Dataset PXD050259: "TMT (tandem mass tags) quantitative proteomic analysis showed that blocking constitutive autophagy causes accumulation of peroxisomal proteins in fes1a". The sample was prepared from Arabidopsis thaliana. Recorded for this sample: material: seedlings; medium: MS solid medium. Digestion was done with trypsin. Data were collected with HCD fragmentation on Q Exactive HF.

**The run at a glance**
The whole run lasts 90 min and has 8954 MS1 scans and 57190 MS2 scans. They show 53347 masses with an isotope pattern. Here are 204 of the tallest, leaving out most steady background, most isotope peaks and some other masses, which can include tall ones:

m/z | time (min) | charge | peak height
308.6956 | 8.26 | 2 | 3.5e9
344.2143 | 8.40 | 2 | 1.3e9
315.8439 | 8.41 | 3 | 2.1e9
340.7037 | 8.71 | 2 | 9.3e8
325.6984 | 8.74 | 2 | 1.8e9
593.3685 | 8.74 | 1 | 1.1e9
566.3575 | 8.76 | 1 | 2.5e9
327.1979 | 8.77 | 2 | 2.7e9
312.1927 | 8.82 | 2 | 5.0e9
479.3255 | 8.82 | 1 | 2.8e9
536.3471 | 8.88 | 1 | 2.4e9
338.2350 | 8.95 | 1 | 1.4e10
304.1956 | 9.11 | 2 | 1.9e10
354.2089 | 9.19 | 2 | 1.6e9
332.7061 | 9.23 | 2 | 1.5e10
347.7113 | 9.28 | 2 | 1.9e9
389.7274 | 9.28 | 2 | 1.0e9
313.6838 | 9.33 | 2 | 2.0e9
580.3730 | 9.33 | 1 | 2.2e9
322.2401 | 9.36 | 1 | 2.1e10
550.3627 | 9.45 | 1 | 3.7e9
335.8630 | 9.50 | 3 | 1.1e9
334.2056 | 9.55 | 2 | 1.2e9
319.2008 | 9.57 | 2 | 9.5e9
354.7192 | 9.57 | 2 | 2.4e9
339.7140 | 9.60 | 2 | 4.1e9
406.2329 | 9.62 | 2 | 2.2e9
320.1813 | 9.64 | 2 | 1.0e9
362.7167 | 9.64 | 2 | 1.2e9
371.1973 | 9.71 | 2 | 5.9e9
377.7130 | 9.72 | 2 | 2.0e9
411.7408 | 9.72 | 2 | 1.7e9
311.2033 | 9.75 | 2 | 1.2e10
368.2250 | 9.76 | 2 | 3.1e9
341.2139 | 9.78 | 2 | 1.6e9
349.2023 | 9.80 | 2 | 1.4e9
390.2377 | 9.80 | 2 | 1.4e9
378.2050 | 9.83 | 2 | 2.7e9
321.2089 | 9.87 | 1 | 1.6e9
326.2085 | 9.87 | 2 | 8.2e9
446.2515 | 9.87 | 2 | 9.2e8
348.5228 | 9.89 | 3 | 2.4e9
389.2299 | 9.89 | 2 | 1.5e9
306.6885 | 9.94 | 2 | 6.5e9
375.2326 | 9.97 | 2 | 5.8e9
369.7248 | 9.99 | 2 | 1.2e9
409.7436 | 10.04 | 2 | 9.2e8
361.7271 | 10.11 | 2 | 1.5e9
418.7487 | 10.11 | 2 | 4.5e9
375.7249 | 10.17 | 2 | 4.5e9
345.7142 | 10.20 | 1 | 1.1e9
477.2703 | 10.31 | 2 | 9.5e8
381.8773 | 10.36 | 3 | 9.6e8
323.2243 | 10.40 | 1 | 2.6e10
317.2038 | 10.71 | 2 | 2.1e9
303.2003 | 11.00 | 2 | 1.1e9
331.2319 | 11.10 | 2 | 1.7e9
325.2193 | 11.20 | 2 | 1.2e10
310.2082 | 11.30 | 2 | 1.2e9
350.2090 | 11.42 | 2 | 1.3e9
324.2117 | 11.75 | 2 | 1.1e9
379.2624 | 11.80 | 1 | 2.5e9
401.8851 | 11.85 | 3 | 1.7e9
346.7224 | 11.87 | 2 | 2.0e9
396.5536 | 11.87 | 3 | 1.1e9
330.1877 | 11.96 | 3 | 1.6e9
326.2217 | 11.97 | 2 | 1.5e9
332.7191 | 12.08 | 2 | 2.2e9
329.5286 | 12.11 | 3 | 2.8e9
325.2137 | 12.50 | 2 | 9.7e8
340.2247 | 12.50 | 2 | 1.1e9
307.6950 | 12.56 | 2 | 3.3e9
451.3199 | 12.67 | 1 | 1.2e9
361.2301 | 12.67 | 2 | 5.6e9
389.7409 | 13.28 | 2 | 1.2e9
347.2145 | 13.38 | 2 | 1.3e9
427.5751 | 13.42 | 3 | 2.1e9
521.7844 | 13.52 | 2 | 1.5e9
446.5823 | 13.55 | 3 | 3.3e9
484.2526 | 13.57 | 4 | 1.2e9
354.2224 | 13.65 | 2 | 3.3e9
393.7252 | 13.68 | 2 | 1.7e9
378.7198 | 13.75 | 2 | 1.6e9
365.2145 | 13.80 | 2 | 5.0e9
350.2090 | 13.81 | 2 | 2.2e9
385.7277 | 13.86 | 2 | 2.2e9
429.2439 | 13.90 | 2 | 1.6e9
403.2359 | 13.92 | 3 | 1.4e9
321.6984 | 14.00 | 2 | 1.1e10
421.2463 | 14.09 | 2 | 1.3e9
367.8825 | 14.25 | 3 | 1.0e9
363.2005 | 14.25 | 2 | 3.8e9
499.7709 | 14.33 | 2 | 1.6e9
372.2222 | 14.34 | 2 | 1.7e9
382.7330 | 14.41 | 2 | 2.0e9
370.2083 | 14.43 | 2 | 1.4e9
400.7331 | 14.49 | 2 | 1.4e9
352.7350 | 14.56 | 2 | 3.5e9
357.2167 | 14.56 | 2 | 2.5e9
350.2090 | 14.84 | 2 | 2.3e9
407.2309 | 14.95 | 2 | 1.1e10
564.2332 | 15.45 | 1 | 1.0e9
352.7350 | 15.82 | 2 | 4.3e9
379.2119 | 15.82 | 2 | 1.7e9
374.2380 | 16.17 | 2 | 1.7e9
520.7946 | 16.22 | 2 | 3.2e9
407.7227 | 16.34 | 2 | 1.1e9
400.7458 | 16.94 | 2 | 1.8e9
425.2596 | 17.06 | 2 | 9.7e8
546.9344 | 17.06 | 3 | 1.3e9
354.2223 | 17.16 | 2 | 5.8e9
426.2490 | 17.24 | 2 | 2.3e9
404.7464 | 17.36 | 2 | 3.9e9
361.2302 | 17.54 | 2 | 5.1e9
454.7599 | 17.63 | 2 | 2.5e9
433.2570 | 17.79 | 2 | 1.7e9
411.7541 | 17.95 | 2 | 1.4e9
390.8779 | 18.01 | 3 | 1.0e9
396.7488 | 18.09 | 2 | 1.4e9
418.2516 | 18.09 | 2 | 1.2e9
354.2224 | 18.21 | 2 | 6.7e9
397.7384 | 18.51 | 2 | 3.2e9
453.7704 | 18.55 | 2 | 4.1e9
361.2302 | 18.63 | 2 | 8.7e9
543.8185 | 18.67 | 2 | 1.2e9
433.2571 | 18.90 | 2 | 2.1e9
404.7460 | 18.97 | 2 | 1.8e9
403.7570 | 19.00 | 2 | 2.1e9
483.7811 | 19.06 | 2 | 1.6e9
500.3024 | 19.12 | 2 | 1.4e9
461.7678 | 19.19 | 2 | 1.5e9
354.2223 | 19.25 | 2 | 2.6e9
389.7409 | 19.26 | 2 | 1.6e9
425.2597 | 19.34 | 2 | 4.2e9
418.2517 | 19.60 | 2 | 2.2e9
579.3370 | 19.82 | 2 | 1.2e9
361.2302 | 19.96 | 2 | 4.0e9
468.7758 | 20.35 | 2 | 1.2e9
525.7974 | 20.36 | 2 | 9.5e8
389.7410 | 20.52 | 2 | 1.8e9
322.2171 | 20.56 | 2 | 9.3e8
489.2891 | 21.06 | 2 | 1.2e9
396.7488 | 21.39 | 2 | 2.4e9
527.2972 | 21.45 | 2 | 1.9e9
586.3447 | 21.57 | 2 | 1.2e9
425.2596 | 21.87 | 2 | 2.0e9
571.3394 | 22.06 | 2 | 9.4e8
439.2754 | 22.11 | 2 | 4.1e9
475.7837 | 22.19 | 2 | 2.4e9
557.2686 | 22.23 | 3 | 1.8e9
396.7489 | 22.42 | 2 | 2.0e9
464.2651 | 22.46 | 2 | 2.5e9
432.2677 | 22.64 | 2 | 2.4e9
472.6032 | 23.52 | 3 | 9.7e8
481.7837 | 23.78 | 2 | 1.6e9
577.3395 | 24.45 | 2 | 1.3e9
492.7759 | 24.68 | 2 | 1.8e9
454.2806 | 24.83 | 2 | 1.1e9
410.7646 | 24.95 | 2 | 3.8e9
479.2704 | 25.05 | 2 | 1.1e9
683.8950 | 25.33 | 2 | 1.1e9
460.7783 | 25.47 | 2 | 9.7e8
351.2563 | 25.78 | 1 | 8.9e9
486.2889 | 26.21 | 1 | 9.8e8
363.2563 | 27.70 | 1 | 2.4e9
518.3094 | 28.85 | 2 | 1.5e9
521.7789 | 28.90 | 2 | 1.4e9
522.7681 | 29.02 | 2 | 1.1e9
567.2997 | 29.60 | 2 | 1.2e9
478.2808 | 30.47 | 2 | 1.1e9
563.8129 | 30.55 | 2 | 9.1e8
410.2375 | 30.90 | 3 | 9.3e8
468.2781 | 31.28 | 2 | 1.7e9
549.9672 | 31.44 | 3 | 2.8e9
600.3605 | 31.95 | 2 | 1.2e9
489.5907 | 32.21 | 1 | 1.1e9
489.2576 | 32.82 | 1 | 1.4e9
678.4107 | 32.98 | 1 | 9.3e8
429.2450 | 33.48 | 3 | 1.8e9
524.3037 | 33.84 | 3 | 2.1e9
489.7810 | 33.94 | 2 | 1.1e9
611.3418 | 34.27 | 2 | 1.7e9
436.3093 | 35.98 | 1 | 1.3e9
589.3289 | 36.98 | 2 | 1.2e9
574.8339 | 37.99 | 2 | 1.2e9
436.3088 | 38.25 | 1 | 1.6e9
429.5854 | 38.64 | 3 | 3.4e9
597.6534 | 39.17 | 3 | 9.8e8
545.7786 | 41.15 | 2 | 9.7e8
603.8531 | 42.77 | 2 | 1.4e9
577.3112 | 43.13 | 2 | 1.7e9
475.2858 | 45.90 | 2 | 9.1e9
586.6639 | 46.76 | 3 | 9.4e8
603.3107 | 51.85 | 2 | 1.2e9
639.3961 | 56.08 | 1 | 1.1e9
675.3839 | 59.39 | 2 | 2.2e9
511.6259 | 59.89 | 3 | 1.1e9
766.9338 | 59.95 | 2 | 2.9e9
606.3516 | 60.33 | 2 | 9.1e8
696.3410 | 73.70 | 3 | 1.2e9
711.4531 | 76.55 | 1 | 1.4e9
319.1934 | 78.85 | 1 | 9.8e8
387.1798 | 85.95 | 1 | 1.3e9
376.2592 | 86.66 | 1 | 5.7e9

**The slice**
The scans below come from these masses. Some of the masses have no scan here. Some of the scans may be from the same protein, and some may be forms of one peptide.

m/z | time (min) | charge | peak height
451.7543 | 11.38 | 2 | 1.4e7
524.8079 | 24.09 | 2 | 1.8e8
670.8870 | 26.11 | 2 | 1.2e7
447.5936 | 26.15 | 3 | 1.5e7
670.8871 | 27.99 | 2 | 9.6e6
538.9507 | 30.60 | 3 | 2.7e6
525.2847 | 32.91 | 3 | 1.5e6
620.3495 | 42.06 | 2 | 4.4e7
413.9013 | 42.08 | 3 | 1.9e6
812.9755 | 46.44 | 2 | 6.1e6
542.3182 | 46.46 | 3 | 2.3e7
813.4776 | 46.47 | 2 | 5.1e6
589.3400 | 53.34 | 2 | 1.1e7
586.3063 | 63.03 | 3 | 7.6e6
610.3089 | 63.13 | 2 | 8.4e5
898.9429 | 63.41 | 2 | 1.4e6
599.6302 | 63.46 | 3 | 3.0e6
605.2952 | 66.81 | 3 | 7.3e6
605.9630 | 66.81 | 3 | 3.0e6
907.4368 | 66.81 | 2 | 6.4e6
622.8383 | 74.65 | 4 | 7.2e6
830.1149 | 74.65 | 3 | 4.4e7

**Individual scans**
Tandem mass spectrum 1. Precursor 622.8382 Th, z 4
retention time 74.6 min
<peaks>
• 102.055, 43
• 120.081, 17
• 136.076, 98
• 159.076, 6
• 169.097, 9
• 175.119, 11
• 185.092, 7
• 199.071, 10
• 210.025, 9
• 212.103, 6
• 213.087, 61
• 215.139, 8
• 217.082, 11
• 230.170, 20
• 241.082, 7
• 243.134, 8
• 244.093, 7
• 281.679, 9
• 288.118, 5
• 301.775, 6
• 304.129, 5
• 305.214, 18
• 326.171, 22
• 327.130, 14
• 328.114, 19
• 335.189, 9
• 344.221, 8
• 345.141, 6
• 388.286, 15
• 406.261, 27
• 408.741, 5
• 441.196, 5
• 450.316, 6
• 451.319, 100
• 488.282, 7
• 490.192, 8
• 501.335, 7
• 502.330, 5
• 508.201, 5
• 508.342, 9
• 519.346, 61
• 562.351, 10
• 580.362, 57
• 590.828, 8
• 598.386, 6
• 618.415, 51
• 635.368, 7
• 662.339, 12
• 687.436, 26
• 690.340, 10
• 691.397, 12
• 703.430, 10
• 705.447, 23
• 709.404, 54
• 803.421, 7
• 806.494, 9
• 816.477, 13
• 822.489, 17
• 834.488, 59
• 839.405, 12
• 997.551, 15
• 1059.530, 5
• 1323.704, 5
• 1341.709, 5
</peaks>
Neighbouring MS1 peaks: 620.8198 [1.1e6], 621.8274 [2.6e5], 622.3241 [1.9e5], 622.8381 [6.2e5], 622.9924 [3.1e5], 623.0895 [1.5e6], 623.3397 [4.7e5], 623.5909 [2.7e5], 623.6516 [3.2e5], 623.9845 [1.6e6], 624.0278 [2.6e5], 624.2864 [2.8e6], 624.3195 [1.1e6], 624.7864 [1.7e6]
Candidates: {"(+304.21)-TIVSEYGTADPDLLEEK(+304.21)": "almost certain"}
From: Alpha-glucan phosphorylase 1 (PHS1, Q9LIB2)
Assigned peaks: 451.319 [y1] | 136.076 [Imm-Y] | 519.346 [b2] | 213.087 [int. DP] | 834.488 [b5] | 580.362 [y2] | 709.404 [y3] | 618.415 [b3] | 102.055 [Imm-E] | 406.261 [b1] | 687.436 [b4-H2O] | 705.447 [b4] | 326.171 [int. PDL] | 328.114 [int. DPD] | 305.214 [whole tag] | 822.489 [y4] | 997.551 [b6] | 816.477 [b5-H2O] | 691.397 [y3-H2O] | 217.082 [int. SE] | 199.071 [int. SE-H2O] | 562.351 [y2-H2O] | 281.679 [y2-H2O²⁺] | 806.494 [a5] | 243.134 [int. LE] | 215.139 [int. LE-CO] | 185.092 [int. DP-CO] | 501.335 [b2-H2O] | 159.076 [int. GT] | 345.141 [int. GTAD] | 441.196 [int. DPDL] | 288.118 [int. TAD]

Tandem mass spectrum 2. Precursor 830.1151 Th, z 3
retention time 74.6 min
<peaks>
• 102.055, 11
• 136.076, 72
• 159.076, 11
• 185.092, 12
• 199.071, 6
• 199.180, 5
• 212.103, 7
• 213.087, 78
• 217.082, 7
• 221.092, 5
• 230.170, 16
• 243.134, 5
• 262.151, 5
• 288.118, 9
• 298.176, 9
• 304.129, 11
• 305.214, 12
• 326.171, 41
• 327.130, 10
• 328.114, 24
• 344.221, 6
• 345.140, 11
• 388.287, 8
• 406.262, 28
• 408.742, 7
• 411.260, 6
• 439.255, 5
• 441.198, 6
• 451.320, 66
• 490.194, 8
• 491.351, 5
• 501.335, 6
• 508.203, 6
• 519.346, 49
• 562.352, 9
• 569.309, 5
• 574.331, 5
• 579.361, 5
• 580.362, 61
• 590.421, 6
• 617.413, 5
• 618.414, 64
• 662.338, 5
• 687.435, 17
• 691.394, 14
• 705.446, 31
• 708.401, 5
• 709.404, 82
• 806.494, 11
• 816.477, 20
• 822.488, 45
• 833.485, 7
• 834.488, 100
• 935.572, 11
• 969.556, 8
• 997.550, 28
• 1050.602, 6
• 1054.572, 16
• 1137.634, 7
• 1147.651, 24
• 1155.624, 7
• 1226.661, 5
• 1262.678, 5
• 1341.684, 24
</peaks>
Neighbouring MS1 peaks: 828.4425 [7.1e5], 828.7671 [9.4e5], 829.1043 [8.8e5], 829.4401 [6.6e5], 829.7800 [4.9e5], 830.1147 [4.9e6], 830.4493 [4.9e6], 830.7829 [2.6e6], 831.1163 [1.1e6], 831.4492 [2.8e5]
The same neutral mass as scan 1, in a different charge state and at about the same time. The peaks in common include that scan's b3, b4, b5, b6, y1, y2, y3 and y4.
Candidates: {"(+304.21)-TIVSEYGTADPDLLEEK(+304.21)": "almost certain"}
From: Alpha-glucan phosphorylase 1 (PHS1, Q9LIB2)
Assigned peaks: 834.488 [b5] | 709.404 [y3] | 213.087 [int. DP] | 136.076 [Imm-Y] | 451.320 [y1] | 618.414 [b3] | 580.362 [y2] | 519.346 [b2] | 822.488 [y4] | 326.171 [int. PDL] | 705.446 [b4] | 406.262 [b1] | 997.550 [b6] | 328.114 [int. DPD] | 1147.651 [y7] | 1341.684 [b10] | 816.477 [b5-H2O] | 687.435 [b4-H2O] | 1054.572 [b7] | 691.394 [y3-H2O] | 185.092 [int. DP-CO] | 305.214 [whole tag] | 102.055 [Imm-E] | 159.076 [int. GT] | 935.572 [y5] | 806.494 [a5] | 345.140 [int. GTAD] | 562.352 [y2-H2O] | 288.118 [int. TAD] | 969.556 [a6] | 1155.624 [b8] | 217.082 [int. SE] | 501.335 [b2-H2O] | 590.421 [a3] | 199.071 [int. SE-H2O] | 1050.602 [y6] | 441.198 [int. DPDL] | 221.092 [int. YG] | 491.351 [a2] | 1262.678 [y8] | 439.255 [int. PDLL] | 1226.661 [b9] | 243.134 [int. LE] | 574.331 [y7²⁺]

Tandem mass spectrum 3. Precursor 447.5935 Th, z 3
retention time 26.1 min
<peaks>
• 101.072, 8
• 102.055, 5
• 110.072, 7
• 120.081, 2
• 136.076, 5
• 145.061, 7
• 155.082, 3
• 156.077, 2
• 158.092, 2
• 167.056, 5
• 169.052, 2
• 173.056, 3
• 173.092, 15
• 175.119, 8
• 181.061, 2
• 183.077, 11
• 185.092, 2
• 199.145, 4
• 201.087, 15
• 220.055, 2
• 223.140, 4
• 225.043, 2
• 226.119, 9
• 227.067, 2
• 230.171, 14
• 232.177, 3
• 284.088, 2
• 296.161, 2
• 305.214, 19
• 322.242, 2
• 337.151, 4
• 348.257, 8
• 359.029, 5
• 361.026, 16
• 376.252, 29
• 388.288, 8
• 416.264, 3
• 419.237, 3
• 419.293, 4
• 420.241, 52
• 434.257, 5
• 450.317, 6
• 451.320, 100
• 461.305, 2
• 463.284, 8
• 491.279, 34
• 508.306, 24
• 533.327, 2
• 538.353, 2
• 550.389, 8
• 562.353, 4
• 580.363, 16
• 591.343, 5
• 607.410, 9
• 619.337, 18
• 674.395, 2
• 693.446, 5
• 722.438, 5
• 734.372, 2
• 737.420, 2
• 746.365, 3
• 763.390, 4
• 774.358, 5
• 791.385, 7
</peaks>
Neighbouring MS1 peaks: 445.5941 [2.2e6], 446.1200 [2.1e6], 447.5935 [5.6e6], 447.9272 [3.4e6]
Candidates: {"(+304.21)-DAQN(+0.98)GVK(+304.21)": "almost certain"}
From: Alpha-glucan phosphorylase 1 (PHS1, Q9LIB2)
Assigned peaks: 451.320 [y1] | 420.241 [b1] | 491.279 [b2] | 305.214 [whole tag] | 619.337 [b3] | 607.410 [y3] | 550.389 [y2] | 463.284 [a2] | 101.072 [Imm-Q] | 145.061 [int. N(+0.98)G-CO] | 791.385 [b5] | 591.343 [a3] | 722.438 [y4] | 774.358 [b5-NH3] | 763.390 [a5] | 173.056 [int. N(+0.98)G]

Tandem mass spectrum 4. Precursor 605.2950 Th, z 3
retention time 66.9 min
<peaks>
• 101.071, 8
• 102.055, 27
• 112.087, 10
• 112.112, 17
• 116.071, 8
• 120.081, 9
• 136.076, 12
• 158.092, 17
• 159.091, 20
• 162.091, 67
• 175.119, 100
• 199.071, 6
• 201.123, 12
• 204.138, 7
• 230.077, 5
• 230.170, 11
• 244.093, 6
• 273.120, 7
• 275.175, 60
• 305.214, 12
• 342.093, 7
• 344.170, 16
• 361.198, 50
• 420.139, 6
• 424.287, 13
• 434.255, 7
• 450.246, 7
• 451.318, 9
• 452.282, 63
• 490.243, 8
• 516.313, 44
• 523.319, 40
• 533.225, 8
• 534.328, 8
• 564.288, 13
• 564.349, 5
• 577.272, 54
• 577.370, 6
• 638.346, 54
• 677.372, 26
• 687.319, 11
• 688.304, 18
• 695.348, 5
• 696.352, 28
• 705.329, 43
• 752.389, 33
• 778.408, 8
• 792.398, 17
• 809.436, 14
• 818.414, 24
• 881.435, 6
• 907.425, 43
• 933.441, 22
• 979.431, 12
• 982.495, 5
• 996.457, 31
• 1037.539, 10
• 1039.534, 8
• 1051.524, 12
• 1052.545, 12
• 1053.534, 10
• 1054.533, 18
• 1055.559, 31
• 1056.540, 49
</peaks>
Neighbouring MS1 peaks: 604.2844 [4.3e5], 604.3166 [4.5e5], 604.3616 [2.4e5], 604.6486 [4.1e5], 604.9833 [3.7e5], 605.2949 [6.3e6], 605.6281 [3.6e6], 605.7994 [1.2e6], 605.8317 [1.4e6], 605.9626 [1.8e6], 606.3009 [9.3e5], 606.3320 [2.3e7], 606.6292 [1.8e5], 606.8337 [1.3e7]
Candidates: {"(+304.21)-FADNEDLQSEWR": "almost certain"}
From: Alpha-glucan phosphorylase 1 (PHS1, Q9LIB2)
Assigned peaks: 175.119 [y1] | 452.282 [b1] | 577.272 [y4] | 638.346 [b3] | 361.198 [y2] | 705.329 [y5] | 523.319 [b2] | 752.389 [b4] | 996.457 [b6] | 102.055 [Imm-E] | 818.414 [y6] | 933.441 [y7] | 159.091 [Imm-W] | 688.304 [y5-NH3] | 158.092 [y1-NH3] | 344.170 [y2-NH3] | 424.287 [a1] | 305.214 [whole tag] | 979.431 [b6-NH3] | 687.319 [y5-H2O] | 112.087 [Imm-R-NH3] | 120.081 [Imm-F] | 101.071 [Imm-Q] | 490.243 [y3] | 881.435 [b5] | 244.093 [int. NE] | 230.077 [int. DN]

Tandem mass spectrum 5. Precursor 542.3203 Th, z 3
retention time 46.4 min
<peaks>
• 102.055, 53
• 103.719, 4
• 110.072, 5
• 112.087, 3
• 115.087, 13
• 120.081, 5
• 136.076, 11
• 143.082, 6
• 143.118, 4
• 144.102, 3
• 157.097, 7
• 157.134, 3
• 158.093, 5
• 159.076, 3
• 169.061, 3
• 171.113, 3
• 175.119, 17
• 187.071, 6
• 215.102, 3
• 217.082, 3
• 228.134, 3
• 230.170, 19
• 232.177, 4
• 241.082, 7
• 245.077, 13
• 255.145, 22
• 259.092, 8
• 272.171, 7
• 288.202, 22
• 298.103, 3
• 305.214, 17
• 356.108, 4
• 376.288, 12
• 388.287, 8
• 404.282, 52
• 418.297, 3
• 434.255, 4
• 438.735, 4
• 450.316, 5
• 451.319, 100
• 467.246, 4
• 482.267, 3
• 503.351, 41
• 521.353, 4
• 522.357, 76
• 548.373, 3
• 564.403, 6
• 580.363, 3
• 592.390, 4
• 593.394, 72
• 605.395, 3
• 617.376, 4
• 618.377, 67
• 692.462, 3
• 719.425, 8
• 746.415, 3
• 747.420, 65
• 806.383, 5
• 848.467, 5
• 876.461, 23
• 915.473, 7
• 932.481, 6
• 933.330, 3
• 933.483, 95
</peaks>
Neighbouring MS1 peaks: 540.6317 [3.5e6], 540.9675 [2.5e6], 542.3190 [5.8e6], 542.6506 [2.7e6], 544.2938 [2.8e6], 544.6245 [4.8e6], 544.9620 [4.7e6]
Candidates: {"(+304.21)-VVDEEGVAAK(+304.21)": "almost certain"}
From: hypothetical protein (AT9943_LOCUS17769, A0A7G2FAQ8)
Assigned peaks: 451.319 [y1] | 933.483 [b6] | 522.357 [y2] | 593.394 [y3] | 618.377 [b3] | 747.420 [b4] | 102.055 [Imm-E] | 404.282 [b1] | 503.351 [b2] | 876.461 [b5] | 305.214 [whole tag] | 115.087 [int. AA-CO] | 245.077 [int. DE] | 376.288 [a1] | 259.092 [int. EE] | 719.425 [a4] | 157.097 [int. GV] | 241.082 [int. EE-H2O] | 915.473 [b6-H2O] | 143.082 [int. AA] | 187.071 [int. EG] | 848.467 [a5] | 143.118 [int. VA-CO] | 169.061 [int. EG-H2O] | 171.113 [int. VA] | 217.082 [int. DE-CO] | 692.462 [y4] | 228.134 [int. GVA] | 215.102 [int. VD] | 159.076 [int. EG-CO]

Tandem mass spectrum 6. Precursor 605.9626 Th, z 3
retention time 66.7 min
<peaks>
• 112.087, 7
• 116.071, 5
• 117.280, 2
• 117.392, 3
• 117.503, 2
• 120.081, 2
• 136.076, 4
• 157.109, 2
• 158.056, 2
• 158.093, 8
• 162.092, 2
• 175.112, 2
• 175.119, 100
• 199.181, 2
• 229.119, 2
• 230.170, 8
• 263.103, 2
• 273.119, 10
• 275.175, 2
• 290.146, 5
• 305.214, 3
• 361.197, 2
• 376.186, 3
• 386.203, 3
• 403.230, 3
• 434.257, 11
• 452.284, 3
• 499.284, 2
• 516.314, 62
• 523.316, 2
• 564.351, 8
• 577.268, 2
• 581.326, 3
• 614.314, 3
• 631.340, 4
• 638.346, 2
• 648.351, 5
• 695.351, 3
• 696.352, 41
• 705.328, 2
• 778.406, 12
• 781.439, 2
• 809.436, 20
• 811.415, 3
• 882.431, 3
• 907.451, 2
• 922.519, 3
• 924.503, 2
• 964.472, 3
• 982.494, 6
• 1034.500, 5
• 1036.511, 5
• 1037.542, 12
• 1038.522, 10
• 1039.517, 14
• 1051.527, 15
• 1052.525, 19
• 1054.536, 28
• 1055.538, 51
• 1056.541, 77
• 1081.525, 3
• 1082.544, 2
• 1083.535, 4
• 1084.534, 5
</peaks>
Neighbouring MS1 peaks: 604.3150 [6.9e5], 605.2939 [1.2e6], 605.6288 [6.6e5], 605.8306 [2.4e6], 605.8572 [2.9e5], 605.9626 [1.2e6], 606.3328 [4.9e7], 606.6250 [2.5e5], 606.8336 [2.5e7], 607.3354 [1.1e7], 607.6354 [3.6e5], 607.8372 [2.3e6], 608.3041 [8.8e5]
Candidates: {"(+304.21)-FADNEDLQSEWR isolated at M+2": "almost certain"}
From: Alpha-glucan phosphorylase 1 (PHS1, Q9LIB2)
Assigned peaks: 175.119 [y1] | 158.093 [y1-NH3] | 112.087 [Imm-R-NH3] | 452.284 [b1] | 305.214 [whole tag] | 638.346 [b3] | 157.109 [y1-H2O] | 361.197 [y2] | 705.328 [y5] | 523.316 [b2] | 577.268 [y4] | 120.081 [Imm-F]

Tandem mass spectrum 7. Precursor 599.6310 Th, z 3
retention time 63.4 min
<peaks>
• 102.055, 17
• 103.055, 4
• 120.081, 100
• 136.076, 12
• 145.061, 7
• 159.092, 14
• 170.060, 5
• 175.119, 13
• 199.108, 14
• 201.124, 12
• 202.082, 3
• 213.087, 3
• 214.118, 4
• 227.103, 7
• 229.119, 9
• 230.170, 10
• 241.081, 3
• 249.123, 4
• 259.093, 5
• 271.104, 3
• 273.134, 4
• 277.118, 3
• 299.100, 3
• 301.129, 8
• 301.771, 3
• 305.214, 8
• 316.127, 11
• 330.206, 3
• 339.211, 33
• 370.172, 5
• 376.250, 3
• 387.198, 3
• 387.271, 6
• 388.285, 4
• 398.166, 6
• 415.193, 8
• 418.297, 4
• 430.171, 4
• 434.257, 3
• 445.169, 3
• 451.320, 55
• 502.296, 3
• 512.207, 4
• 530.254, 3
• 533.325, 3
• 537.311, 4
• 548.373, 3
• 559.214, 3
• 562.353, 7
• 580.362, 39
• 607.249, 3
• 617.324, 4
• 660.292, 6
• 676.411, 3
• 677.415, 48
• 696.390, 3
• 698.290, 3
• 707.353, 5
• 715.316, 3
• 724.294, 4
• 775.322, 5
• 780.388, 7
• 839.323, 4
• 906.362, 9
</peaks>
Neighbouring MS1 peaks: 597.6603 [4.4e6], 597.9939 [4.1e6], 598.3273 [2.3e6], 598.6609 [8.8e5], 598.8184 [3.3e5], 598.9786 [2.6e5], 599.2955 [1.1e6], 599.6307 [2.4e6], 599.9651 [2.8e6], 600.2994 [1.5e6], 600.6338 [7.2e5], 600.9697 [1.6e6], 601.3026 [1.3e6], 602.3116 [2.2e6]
Candidates: {"SGGNVNWEEFPEK(+304.21)": "almost certain"}
From: Alpha-glucan phosphorylase 1 (PHS1, Q9LIB2)
Assigned peaks: 120.081 [Imm-F] | 451.320 [y1] | 677.415 [y3] | 580.362 [y2] | 339.211 [y3²⁺] | 102.055 [Imm-E] | 199.108 [int. PE-CO] | 159.092 [Imm-W] | 316.127 [b4] | 415.193 [b5] | 301.129 [int. NW] | 305.214 [whole tag] | 227.103 [int. PE] | 145.061 [b2] | 562.353 [y2-H2O] | 398.166 [b5-NH3] | 259.093 [int. EE] | 512.207 [b6-NH3] | 430.171 [int. NWE] | 273.134 [int. NW-CO] | 249.123 [int. EF-CO] | 214.118 [int. NV] | 445.169 [int. WEE] | 299.100 [b4-NH3] | 330.206 [y3-H2O²⁺] | 559.214 [int. NWEE] | 715.316 [b7] | 698.290 [b7-NH3] | 387.198 [a5] | 241.081 [int. EE-H2O] | 277.118 [int. EF] | 202.082 [b3]

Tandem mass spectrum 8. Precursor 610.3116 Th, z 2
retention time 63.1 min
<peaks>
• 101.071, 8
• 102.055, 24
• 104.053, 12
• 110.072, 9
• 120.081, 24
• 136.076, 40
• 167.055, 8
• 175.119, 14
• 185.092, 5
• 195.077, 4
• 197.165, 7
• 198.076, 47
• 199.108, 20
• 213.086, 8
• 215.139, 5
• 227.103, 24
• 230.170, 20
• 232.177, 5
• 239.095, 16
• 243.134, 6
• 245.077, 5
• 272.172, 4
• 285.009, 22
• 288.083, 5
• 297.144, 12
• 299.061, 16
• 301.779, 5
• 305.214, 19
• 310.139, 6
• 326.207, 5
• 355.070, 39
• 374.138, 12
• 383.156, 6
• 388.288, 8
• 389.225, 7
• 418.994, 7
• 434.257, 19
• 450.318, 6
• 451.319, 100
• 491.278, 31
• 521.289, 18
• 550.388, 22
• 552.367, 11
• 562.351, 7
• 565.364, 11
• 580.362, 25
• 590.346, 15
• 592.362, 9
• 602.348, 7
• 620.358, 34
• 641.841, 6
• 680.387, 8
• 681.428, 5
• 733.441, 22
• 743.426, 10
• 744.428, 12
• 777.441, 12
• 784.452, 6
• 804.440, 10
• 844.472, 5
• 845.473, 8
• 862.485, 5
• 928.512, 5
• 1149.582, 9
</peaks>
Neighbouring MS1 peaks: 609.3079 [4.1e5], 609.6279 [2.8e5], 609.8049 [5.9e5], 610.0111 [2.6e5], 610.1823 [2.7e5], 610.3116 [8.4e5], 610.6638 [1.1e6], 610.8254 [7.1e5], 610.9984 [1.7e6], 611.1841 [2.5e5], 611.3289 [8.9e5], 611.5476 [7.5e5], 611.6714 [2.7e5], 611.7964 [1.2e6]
Candidates: unassigned

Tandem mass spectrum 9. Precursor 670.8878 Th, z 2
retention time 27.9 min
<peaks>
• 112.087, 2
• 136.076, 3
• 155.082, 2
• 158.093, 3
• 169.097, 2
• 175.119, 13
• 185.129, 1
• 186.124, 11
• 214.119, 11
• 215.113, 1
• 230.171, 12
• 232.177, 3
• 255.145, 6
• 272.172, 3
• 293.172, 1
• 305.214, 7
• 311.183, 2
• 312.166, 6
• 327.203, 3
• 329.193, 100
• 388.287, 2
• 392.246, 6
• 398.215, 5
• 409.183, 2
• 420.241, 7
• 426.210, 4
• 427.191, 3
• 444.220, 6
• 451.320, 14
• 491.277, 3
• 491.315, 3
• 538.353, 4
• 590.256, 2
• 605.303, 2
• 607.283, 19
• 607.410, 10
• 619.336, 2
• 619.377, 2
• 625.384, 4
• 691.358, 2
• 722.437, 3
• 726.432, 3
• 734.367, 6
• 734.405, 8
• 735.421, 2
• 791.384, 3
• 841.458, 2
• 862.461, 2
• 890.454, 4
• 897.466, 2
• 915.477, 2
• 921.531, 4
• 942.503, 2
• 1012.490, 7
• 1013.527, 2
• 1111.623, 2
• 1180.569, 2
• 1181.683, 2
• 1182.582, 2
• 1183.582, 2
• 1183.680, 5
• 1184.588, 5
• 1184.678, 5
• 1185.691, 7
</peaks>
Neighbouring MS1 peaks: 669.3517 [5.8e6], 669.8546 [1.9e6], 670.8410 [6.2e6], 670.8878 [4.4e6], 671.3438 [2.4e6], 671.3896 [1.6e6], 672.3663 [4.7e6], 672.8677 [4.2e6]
Same neutral mass as scan 3, at another charge, but 2 min later. The peaks in common include that scan's b1, b2, b3, b5, y1, y3 and y4.
Candidates: {"(+304.21)-DAQN(+0.98)GVK(+304.21)": "almost certain"}
From: Alpha-glucan phosphorylase 1 (PHS1, Q9LIB2)
Assigned peaks: 451.320 [y1] | 607.410 [y3] | 420.241 [b1] | 305.214 [whole tag] | 392.246 [a1] | 734.367 [b4] | 890.454 [b6] | 921.531 [y6] | 791.384 [b5] | 722.437 [y4] | 491.277 [b2] | 619.336 [b3] | 862.461 [a6]

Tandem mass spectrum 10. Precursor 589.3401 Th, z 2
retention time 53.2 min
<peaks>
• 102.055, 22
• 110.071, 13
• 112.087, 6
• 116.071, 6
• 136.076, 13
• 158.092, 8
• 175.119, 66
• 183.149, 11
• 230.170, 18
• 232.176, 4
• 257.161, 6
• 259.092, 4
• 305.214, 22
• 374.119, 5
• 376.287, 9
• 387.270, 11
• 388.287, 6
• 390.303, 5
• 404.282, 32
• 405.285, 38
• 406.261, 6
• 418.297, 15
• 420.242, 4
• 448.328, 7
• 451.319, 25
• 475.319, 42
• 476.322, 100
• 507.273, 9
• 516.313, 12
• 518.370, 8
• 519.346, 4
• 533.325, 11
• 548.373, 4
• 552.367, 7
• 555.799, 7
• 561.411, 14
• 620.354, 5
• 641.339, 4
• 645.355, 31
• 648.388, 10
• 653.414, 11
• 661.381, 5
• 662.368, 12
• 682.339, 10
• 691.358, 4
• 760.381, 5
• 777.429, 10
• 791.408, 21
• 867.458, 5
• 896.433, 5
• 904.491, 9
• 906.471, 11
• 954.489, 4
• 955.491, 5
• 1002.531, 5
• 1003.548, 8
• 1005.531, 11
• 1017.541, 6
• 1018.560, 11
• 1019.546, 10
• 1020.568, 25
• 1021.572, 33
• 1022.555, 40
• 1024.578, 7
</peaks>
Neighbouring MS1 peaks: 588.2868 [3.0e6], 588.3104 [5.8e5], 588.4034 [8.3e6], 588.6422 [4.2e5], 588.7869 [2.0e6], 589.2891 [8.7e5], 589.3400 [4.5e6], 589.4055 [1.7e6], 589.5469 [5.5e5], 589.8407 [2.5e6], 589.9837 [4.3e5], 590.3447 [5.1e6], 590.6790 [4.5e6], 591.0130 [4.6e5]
Candidates: {"(+304.21)-IDEELVR": "almost certain"}
From: Alpha-glucan phosphorylase 1 (PHS1, Q9LIB2) (or a close relative)
Assigned peaks: 175.119 [y1] | 645.355 [y5] | 102.055 [Imm-E] | 305.214 [whole tag] | 791.408 [b4] | 418.297 [b1] | 662.368 [b3] | 516.313 [y4] | 387.270 [y3] | 533.325 [b2] | 904.491 [b5] | 158.092 [y1-NH3] | 257.161 [y2-NH3] | 112.087 [Imm-R-NH3] | 374.119 [int. DEE] | 760.381 [y6] | 390.303 [a1]

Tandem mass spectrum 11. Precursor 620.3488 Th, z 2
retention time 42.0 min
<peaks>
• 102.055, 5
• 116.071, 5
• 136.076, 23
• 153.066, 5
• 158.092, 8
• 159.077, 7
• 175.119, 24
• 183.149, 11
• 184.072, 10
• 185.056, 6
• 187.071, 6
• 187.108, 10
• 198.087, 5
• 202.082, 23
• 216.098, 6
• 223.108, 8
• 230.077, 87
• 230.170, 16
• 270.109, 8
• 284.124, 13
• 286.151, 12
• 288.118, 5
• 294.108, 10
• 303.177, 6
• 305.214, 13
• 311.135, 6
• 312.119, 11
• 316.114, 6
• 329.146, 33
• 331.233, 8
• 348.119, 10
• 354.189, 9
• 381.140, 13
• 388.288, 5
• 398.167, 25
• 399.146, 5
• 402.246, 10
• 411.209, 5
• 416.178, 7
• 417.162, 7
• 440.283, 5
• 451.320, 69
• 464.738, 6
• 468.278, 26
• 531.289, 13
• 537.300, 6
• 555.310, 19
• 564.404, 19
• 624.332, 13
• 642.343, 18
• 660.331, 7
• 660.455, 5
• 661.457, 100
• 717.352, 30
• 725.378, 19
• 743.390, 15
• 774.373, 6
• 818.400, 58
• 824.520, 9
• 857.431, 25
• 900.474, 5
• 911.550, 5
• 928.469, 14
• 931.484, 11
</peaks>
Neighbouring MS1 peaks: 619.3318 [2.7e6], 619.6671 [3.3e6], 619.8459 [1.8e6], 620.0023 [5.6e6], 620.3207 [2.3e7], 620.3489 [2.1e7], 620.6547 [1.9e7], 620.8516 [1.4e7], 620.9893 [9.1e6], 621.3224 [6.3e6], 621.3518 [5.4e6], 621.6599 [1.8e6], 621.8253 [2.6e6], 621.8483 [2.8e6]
Candidates: {"NDVSYPIK(+304.21)": "almost certain"}
From: Alpha-glucan phosphorylase 1 (PHS1, Q9LIB2)
Assigned peaks: 661.457 [y3] | 230.077 [b2] | 451.320 [y1] | 329.146 [b3] | 398.167 [b4-H2O] | 136.076 [Imm-Y] | 202.082 [a2] | 564.404 [y2] | 305.214 [whole tag] | 312.119 [b3-NH3] | 187.108 [int. VS] | 824.520 [y4] | 416.178 [b4] | 311.135 [b3-H2O] | 911.550 [y5] | 399.146 [b4-NH3]

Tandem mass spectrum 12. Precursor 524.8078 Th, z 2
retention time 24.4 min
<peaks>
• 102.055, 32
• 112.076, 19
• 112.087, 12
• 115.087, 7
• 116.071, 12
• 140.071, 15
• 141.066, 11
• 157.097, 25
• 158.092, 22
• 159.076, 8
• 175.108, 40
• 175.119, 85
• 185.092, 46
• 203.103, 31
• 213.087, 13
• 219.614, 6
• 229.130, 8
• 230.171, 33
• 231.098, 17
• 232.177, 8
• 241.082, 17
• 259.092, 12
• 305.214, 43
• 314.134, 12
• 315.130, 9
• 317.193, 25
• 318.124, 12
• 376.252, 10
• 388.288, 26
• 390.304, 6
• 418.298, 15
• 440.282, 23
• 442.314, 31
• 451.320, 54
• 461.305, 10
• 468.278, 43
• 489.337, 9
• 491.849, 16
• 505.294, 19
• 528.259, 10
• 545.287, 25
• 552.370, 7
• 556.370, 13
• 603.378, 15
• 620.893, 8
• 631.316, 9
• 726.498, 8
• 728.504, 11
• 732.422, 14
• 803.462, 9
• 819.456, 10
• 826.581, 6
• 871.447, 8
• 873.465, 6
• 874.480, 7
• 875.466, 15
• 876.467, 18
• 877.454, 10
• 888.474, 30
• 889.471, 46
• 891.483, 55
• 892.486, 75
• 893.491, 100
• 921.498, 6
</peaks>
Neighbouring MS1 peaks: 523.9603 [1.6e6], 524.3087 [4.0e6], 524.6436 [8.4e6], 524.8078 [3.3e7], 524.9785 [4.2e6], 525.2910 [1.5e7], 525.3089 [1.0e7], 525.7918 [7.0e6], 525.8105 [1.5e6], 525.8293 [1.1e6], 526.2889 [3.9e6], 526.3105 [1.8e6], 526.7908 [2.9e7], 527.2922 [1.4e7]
Candidates: {"(+304.21)-IANEAAR": "more likely than not", "(+304.21)-IAQDAAR": "less likely"}
The fragments do not clearly separate these candidates.
From: hypothetical protein (AT9943_LOCUS17769, A0A7G2FAQ8), if the peptide is right
Assigned peaks (first sequence): 175.119 [y1] | 305.214 [whole tag] | 102.055 [Imm-E] | 317.193 [y3] | 158.092 [y1-NH3] | 603.378 [b3] | 418.298 [b1] | 732.422 [b4] | 112.087 [Imm-R-NH3] | 803.462 [b5] | 489.337 [b2] | 631.316 [y6] | 229.130 [y2-NH3] | 390.304 [a1]

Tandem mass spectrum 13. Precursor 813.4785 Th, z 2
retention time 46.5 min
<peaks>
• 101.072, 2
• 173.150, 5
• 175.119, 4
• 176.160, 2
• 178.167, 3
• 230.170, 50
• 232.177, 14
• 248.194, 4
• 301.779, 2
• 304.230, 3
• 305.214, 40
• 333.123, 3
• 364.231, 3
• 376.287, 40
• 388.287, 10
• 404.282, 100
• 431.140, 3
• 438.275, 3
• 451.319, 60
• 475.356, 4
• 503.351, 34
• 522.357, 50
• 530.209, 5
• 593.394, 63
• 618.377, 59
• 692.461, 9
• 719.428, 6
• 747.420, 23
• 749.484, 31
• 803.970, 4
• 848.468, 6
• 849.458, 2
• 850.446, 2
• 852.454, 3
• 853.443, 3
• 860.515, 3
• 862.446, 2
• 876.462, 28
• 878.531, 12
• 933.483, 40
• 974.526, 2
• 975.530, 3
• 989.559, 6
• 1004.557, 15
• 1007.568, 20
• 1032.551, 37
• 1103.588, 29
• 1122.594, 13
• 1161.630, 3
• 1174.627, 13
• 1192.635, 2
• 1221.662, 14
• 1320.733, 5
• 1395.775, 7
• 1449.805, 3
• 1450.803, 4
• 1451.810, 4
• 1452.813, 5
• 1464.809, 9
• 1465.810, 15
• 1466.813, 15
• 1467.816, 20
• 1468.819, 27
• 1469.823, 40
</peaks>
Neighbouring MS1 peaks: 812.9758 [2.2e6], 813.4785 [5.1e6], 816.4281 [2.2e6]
Candidates: {"(+304.21)-VVDEEGVAAK(+304.21) isolated at M+1": "almost certain"}
From: hypothetical protein (AT9943_LOCUS17769, A0A7G2FAQ8)
Assigned peaks: 404.282 [b1] | 593.394 [y3] | 451.319 [y1] | 618.377 [b3] | 522.357 [y2] | 933.483 [b6] | 305.214 [whole tag] | 376.287 [a1] | 1032.551 [b7] | 503.351 [b2] | 749.484 [y5] | 1103.588 [b8] | 876.462 [b5] | 747.420 [b4] | 1007.568 [y7] | 1004.557 [a7] | 1221.662 [y9] | 1174.627 [b9] | 1122.594 [y8] | 878.531 [y6] | 692.461 [y4] | 719.428 [a4] | 848.468 [a5] | 989.559 [y7-H2O] | 475.356 [a2] | 803.970 [precursor-H2O²⁺] | 860.515 [y6-H2O] | 431.140 [int. DEEG]

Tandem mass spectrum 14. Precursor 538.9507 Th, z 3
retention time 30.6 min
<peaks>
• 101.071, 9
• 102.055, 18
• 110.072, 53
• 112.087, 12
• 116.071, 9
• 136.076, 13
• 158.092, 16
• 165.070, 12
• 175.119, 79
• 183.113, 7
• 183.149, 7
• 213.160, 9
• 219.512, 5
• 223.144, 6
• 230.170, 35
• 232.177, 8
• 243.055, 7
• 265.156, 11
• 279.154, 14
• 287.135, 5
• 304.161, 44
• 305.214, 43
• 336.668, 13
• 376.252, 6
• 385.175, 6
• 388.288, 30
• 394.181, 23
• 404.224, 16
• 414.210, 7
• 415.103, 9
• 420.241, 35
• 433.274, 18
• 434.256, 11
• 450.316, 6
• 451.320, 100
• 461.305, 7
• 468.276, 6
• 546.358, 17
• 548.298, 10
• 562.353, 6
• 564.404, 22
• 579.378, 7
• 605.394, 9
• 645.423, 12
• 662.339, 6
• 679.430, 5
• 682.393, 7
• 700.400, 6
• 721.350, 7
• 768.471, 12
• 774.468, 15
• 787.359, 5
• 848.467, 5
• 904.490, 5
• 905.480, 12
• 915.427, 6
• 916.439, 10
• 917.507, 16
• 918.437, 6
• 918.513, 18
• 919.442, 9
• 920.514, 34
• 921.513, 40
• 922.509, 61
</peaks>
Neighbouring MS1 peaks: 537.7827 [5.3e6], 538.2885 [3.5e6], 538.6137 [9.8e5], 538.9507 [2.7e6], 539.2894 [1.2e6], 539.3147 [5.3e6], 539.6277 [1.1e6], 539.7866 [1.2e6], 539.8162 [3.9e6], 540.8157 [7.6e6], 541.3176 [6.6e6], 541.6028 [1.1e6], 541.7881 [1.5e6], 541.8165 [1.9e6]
Candidates: {"(+304.21)-ENGGNC(+57.02)DIK(+304.21)": "highly likely"}
From: hypothetical protein (AT9943_LOCUS17769, A0A7G2FAQ8)
Assigned peaks: 451.320 [y1] | 305.214 [whole tag] | 564.404 [y2] | 102.055 [Imm-E] | 434.256 [b1] | 548.298 [b2] | 662.339 [b4] | 679.430 [y3]

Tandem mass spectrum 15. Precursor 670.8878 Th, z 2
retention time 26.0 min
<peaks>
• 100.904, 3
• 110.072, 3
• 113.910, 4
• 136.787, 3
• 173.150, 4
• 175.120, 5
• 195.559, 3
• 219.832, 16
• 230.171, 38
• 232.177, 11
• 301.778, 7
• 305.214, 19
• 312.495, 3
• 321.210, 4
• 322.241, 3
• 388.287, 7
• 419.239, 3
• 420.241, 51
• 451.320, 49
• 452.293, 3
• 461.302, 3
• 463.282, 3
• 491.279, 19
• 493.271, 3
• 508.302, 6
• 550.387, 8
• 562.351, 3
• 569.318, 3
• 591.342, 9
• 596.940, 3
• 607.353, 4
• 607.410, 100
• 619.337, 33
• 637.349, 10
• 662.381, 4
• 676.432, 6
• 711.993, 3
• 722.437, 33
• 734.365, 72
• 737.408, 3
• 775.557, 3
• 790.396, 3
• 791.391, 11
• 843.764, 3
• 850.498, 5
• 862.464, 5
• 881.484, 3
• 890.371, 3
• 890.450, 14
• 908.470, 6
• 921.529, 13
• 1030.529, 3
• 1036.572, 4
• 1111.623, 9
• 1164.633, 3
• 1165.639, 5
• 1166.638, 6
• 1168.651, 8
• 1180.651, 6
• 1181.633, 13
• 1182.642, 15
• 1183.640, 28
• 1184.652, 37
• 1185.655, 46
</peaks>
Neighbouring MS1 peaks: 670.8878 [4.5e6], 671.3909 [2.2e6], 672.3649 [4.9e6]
Same precursor as scan 9, but 2 min earlier. Shared peaks include that scan's b3, b4, b5, b6, y1, y3, y4 and y6.
Candidates: {"(+304.21)-DAQN(+0.98)GVK(+304.21)": "almost certain"}
From: Alpha-glucan phosphorylase 1 (PHS1, Q9LIB2)
Assigned peaks: 607.410 [y3] | 734.365 [b4] | 420.241 [b1] | 451.320 [y1] | 619.337 [b3] | 722.437 [y4] | 305.214 [whole tag] | 491.279 [b2] | 890.450 [b6] | 921.529 [y6] | 791.391 [b5] | 591.342 [a3] | 550.387 [y2] | 850.498 [y5] | 862.464 [a6] | 463.282 [a2]

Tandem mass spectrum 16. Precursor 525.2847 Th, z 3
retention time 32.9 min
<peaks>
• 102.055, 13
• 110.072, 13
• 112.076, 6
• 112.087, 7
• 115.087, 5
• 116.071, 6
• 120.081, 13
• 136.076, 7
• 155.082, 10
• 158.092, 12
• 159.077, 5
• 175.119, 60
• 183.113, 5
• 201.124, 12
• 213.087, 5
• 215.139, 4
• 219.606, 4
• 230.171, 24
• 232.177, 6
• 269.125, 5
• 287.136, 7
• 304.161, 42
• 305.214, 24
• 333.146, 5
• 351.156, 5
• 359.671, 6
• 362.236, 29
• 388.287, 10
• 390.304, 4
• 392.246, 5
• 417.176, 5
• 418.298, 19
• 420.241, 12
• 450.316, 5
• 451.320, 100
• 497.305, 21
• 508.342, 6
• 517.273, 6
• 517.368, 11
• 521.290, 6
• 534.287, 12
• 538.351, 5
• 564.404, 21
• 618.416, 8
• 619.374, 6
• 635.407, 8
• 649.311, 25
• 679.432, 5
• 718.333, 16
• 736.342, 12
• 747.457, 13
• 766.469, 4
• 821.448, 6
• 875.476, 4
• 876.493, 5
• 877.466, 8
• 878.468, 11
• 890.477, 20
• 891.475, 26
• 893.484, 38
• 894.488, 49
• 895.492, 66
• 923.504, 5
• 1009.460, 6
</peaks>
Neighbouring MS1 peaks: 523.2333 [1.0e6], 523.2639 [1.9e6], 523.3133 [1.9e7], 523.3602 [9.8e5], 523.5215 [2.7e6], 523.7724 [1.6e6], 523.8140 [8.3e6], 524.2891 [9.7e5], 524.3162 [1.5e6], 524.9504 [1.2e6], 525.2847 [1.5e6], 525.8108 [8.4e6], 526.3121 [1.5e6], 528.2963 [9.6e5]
Candidates: {"(+304.21)-DNDSASDIK(+304.21) isolated at M+1": "almost certain"}
From: hypothetical protein (AT9943_LOCUS17769, A0A7G2FAQ8)
Assigned peaks: 451.320 [y1] | 649.311 [b3] | 305.214 [whole tag] | 564.404 [y2] | 718.333 [b4-H2O] | 736.342 [b4] | 534.287 [b2] | 420.241 [b1] | 679.432 [y3] | 392.246 [a1] | 766.469 [y4]

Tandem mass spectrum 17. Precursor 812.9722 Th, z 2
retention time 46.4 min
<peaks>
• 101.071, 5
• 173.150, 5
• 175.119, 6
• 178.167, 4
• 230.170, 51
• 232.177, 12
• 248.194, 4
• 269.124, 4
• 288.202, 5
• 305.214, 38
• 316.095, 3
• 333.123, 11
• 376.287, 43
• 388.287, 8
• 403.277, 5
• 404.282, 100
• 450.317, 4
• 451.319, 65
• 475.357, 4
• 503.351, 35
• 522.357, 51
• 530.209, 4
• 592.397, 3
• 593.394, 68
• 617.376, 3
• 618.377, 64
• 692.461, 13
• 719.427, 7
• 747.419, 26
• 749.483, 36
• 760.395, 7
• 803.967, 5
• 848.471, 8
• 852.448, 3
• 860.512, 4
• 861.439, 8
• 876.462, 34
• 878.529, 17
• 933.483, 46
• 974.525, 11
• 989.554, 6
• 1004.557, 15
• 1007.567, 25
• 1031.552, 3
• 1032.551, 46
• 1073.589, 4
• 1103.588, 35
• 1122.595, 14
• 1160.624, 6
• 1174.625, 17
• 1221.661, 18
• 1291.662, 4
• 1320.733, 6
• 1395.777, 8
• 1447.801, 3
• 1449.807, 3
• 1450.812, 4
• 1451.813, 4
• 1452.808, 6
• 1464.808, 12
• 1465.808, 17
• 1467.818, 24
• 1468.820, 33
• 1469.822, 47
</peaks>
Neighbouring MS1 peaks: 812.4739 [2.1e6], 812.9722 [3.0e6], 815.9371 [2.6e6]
The same neutral mass as scan 5, at another charge and at about the same time. Shared peaks include scan 5's b3, b4, b5, b6, y1, y2, y3 and y4.
Candidates: {"(+304.21)-VVDEEGVAAK(+304.21)": "almost certain"}
From: hypothetical protein (AT9943_LOCUS17769, A0A7G2FAQ8)
Assigned peaks: 404.282 [b1] | 593.394 [y3] | 451.319 [y1] | 618.377 [b3] | 522.357 [y2] | 1032.551 [b7] | 933.483 [b6] | 376.287 [a1] | 305.214 [whole tag] | 749.483 [y5] | 503.351 [b2] | 1103.588 [b8] | 876.462 [b5] | 747.419 [b4] | 1007.567 [y7] | 1221.661 [y9] | 1174.625 [b9] | 878.529 [y6] | 1004.557 [a7] | 1122.595 [y8] | 692.461 [y4] | 848.471 [a5] | 719.427 [a4] | 989.554 [y7-H2O] | 803.967 [precursor-H2O²⁺] | 475.357 [a2] | 860.512 [y6-H2O]

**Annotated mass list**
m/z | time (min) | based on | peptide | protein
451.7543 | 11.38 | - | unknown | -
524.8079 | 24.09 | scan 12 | (+304.21)-IANEAAR (uncertain) | hypothetical protein (A0A7G2FAQ8), if the peptide is right
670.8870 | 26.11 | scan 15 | (+304.21)-DAQN(+0.98)GVK(+304.21) | PHS1
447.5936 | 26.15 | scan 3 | (+304.21)-DAQN(+0.98)GVK(+304.21) | PHS1
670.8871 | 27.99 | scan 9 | (+304.21)-DAQN(+0.98)GVK(+304.21) | PHS1
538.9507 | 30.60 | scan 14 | (+304.21)-ENGGNC(+57.02)DIK(+304.21) | hypothetical protein (A0A7G2FAQ8)
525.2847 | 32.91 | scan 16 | (+304.21)-DNDSASDIK(+304.21) isolated at M+1 | hypothetical protein (A0A7G2FAQ8)
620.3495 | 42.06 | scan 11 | NDVSYPIK(+304.21) | PHS1
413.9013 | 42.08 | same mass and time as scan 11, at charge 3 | NDVSYPIK(+304.21) | PHS1
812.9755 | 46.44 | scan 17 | (+304.21)-VVDEEGVAAK(+304.21) | hypothetical protein (A0A7G2FAQ8)
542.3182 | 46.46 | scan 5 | (+304.21)-VVDEEGVAAK(+304.21) | hypothetical protein (A0A7G2FAQ8)
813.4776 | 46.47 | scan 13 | (+304.21)-VVDEEGVAAK(+304.21) isolated at M+1 | hypothetical protein (A0A7G2FAQ8)
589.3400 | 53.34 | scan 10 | (+304.21)-IDEELVR | PHS1 (or a close relative)
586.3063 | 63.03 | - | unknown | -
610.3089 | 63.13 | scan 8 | unknown | -
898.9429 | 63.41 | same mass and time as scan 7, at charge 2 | SGGNVNWEEFPEK(+304.21) | PHS1
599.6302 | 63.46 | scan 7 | SGGNVNWEEFPEK(+304.21) | PHS1
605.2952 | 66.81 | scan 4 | (+304.21)-FADNEDLQSEWR | PHS1
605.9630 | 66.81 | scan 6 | (+304.21)-FADNEDLQSEWR isolated at M+2 | PHS1
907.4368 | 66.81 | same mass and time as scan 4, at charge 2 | (+304.21)-FADNEDLQSEWR | PHS1
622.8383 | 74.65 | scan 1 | (+304.21)-TIVSEYGTADPDLLEEK(+304.21) | PHS1
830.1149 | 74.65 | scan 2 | (+304.21)-TIVSEYGTADPDLLEEK(+304.21) | PHS1

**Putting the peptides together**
- Scans 1, 2, 3, 4, 6, 7, 9, 10, 11 and 15: 6 peptides of Alpha-glucan phosphorylase 1 (PHS1, Q9LIB2). These scans cover residues 263-270, 386-398, 472-495, 527-533 and 648-659 of its 962 residues. 1 of the peptides could also come from a close relative.
- Scans 5, 13, 14, 16 and 17: 3 peptides of hypothetical protein (AT9943_LOCUS17769, A0A7G2FAQ8). These scans cover residues 59-67, 83-92 and 239-247 of its 892 residues. Scan 12 may belong here too.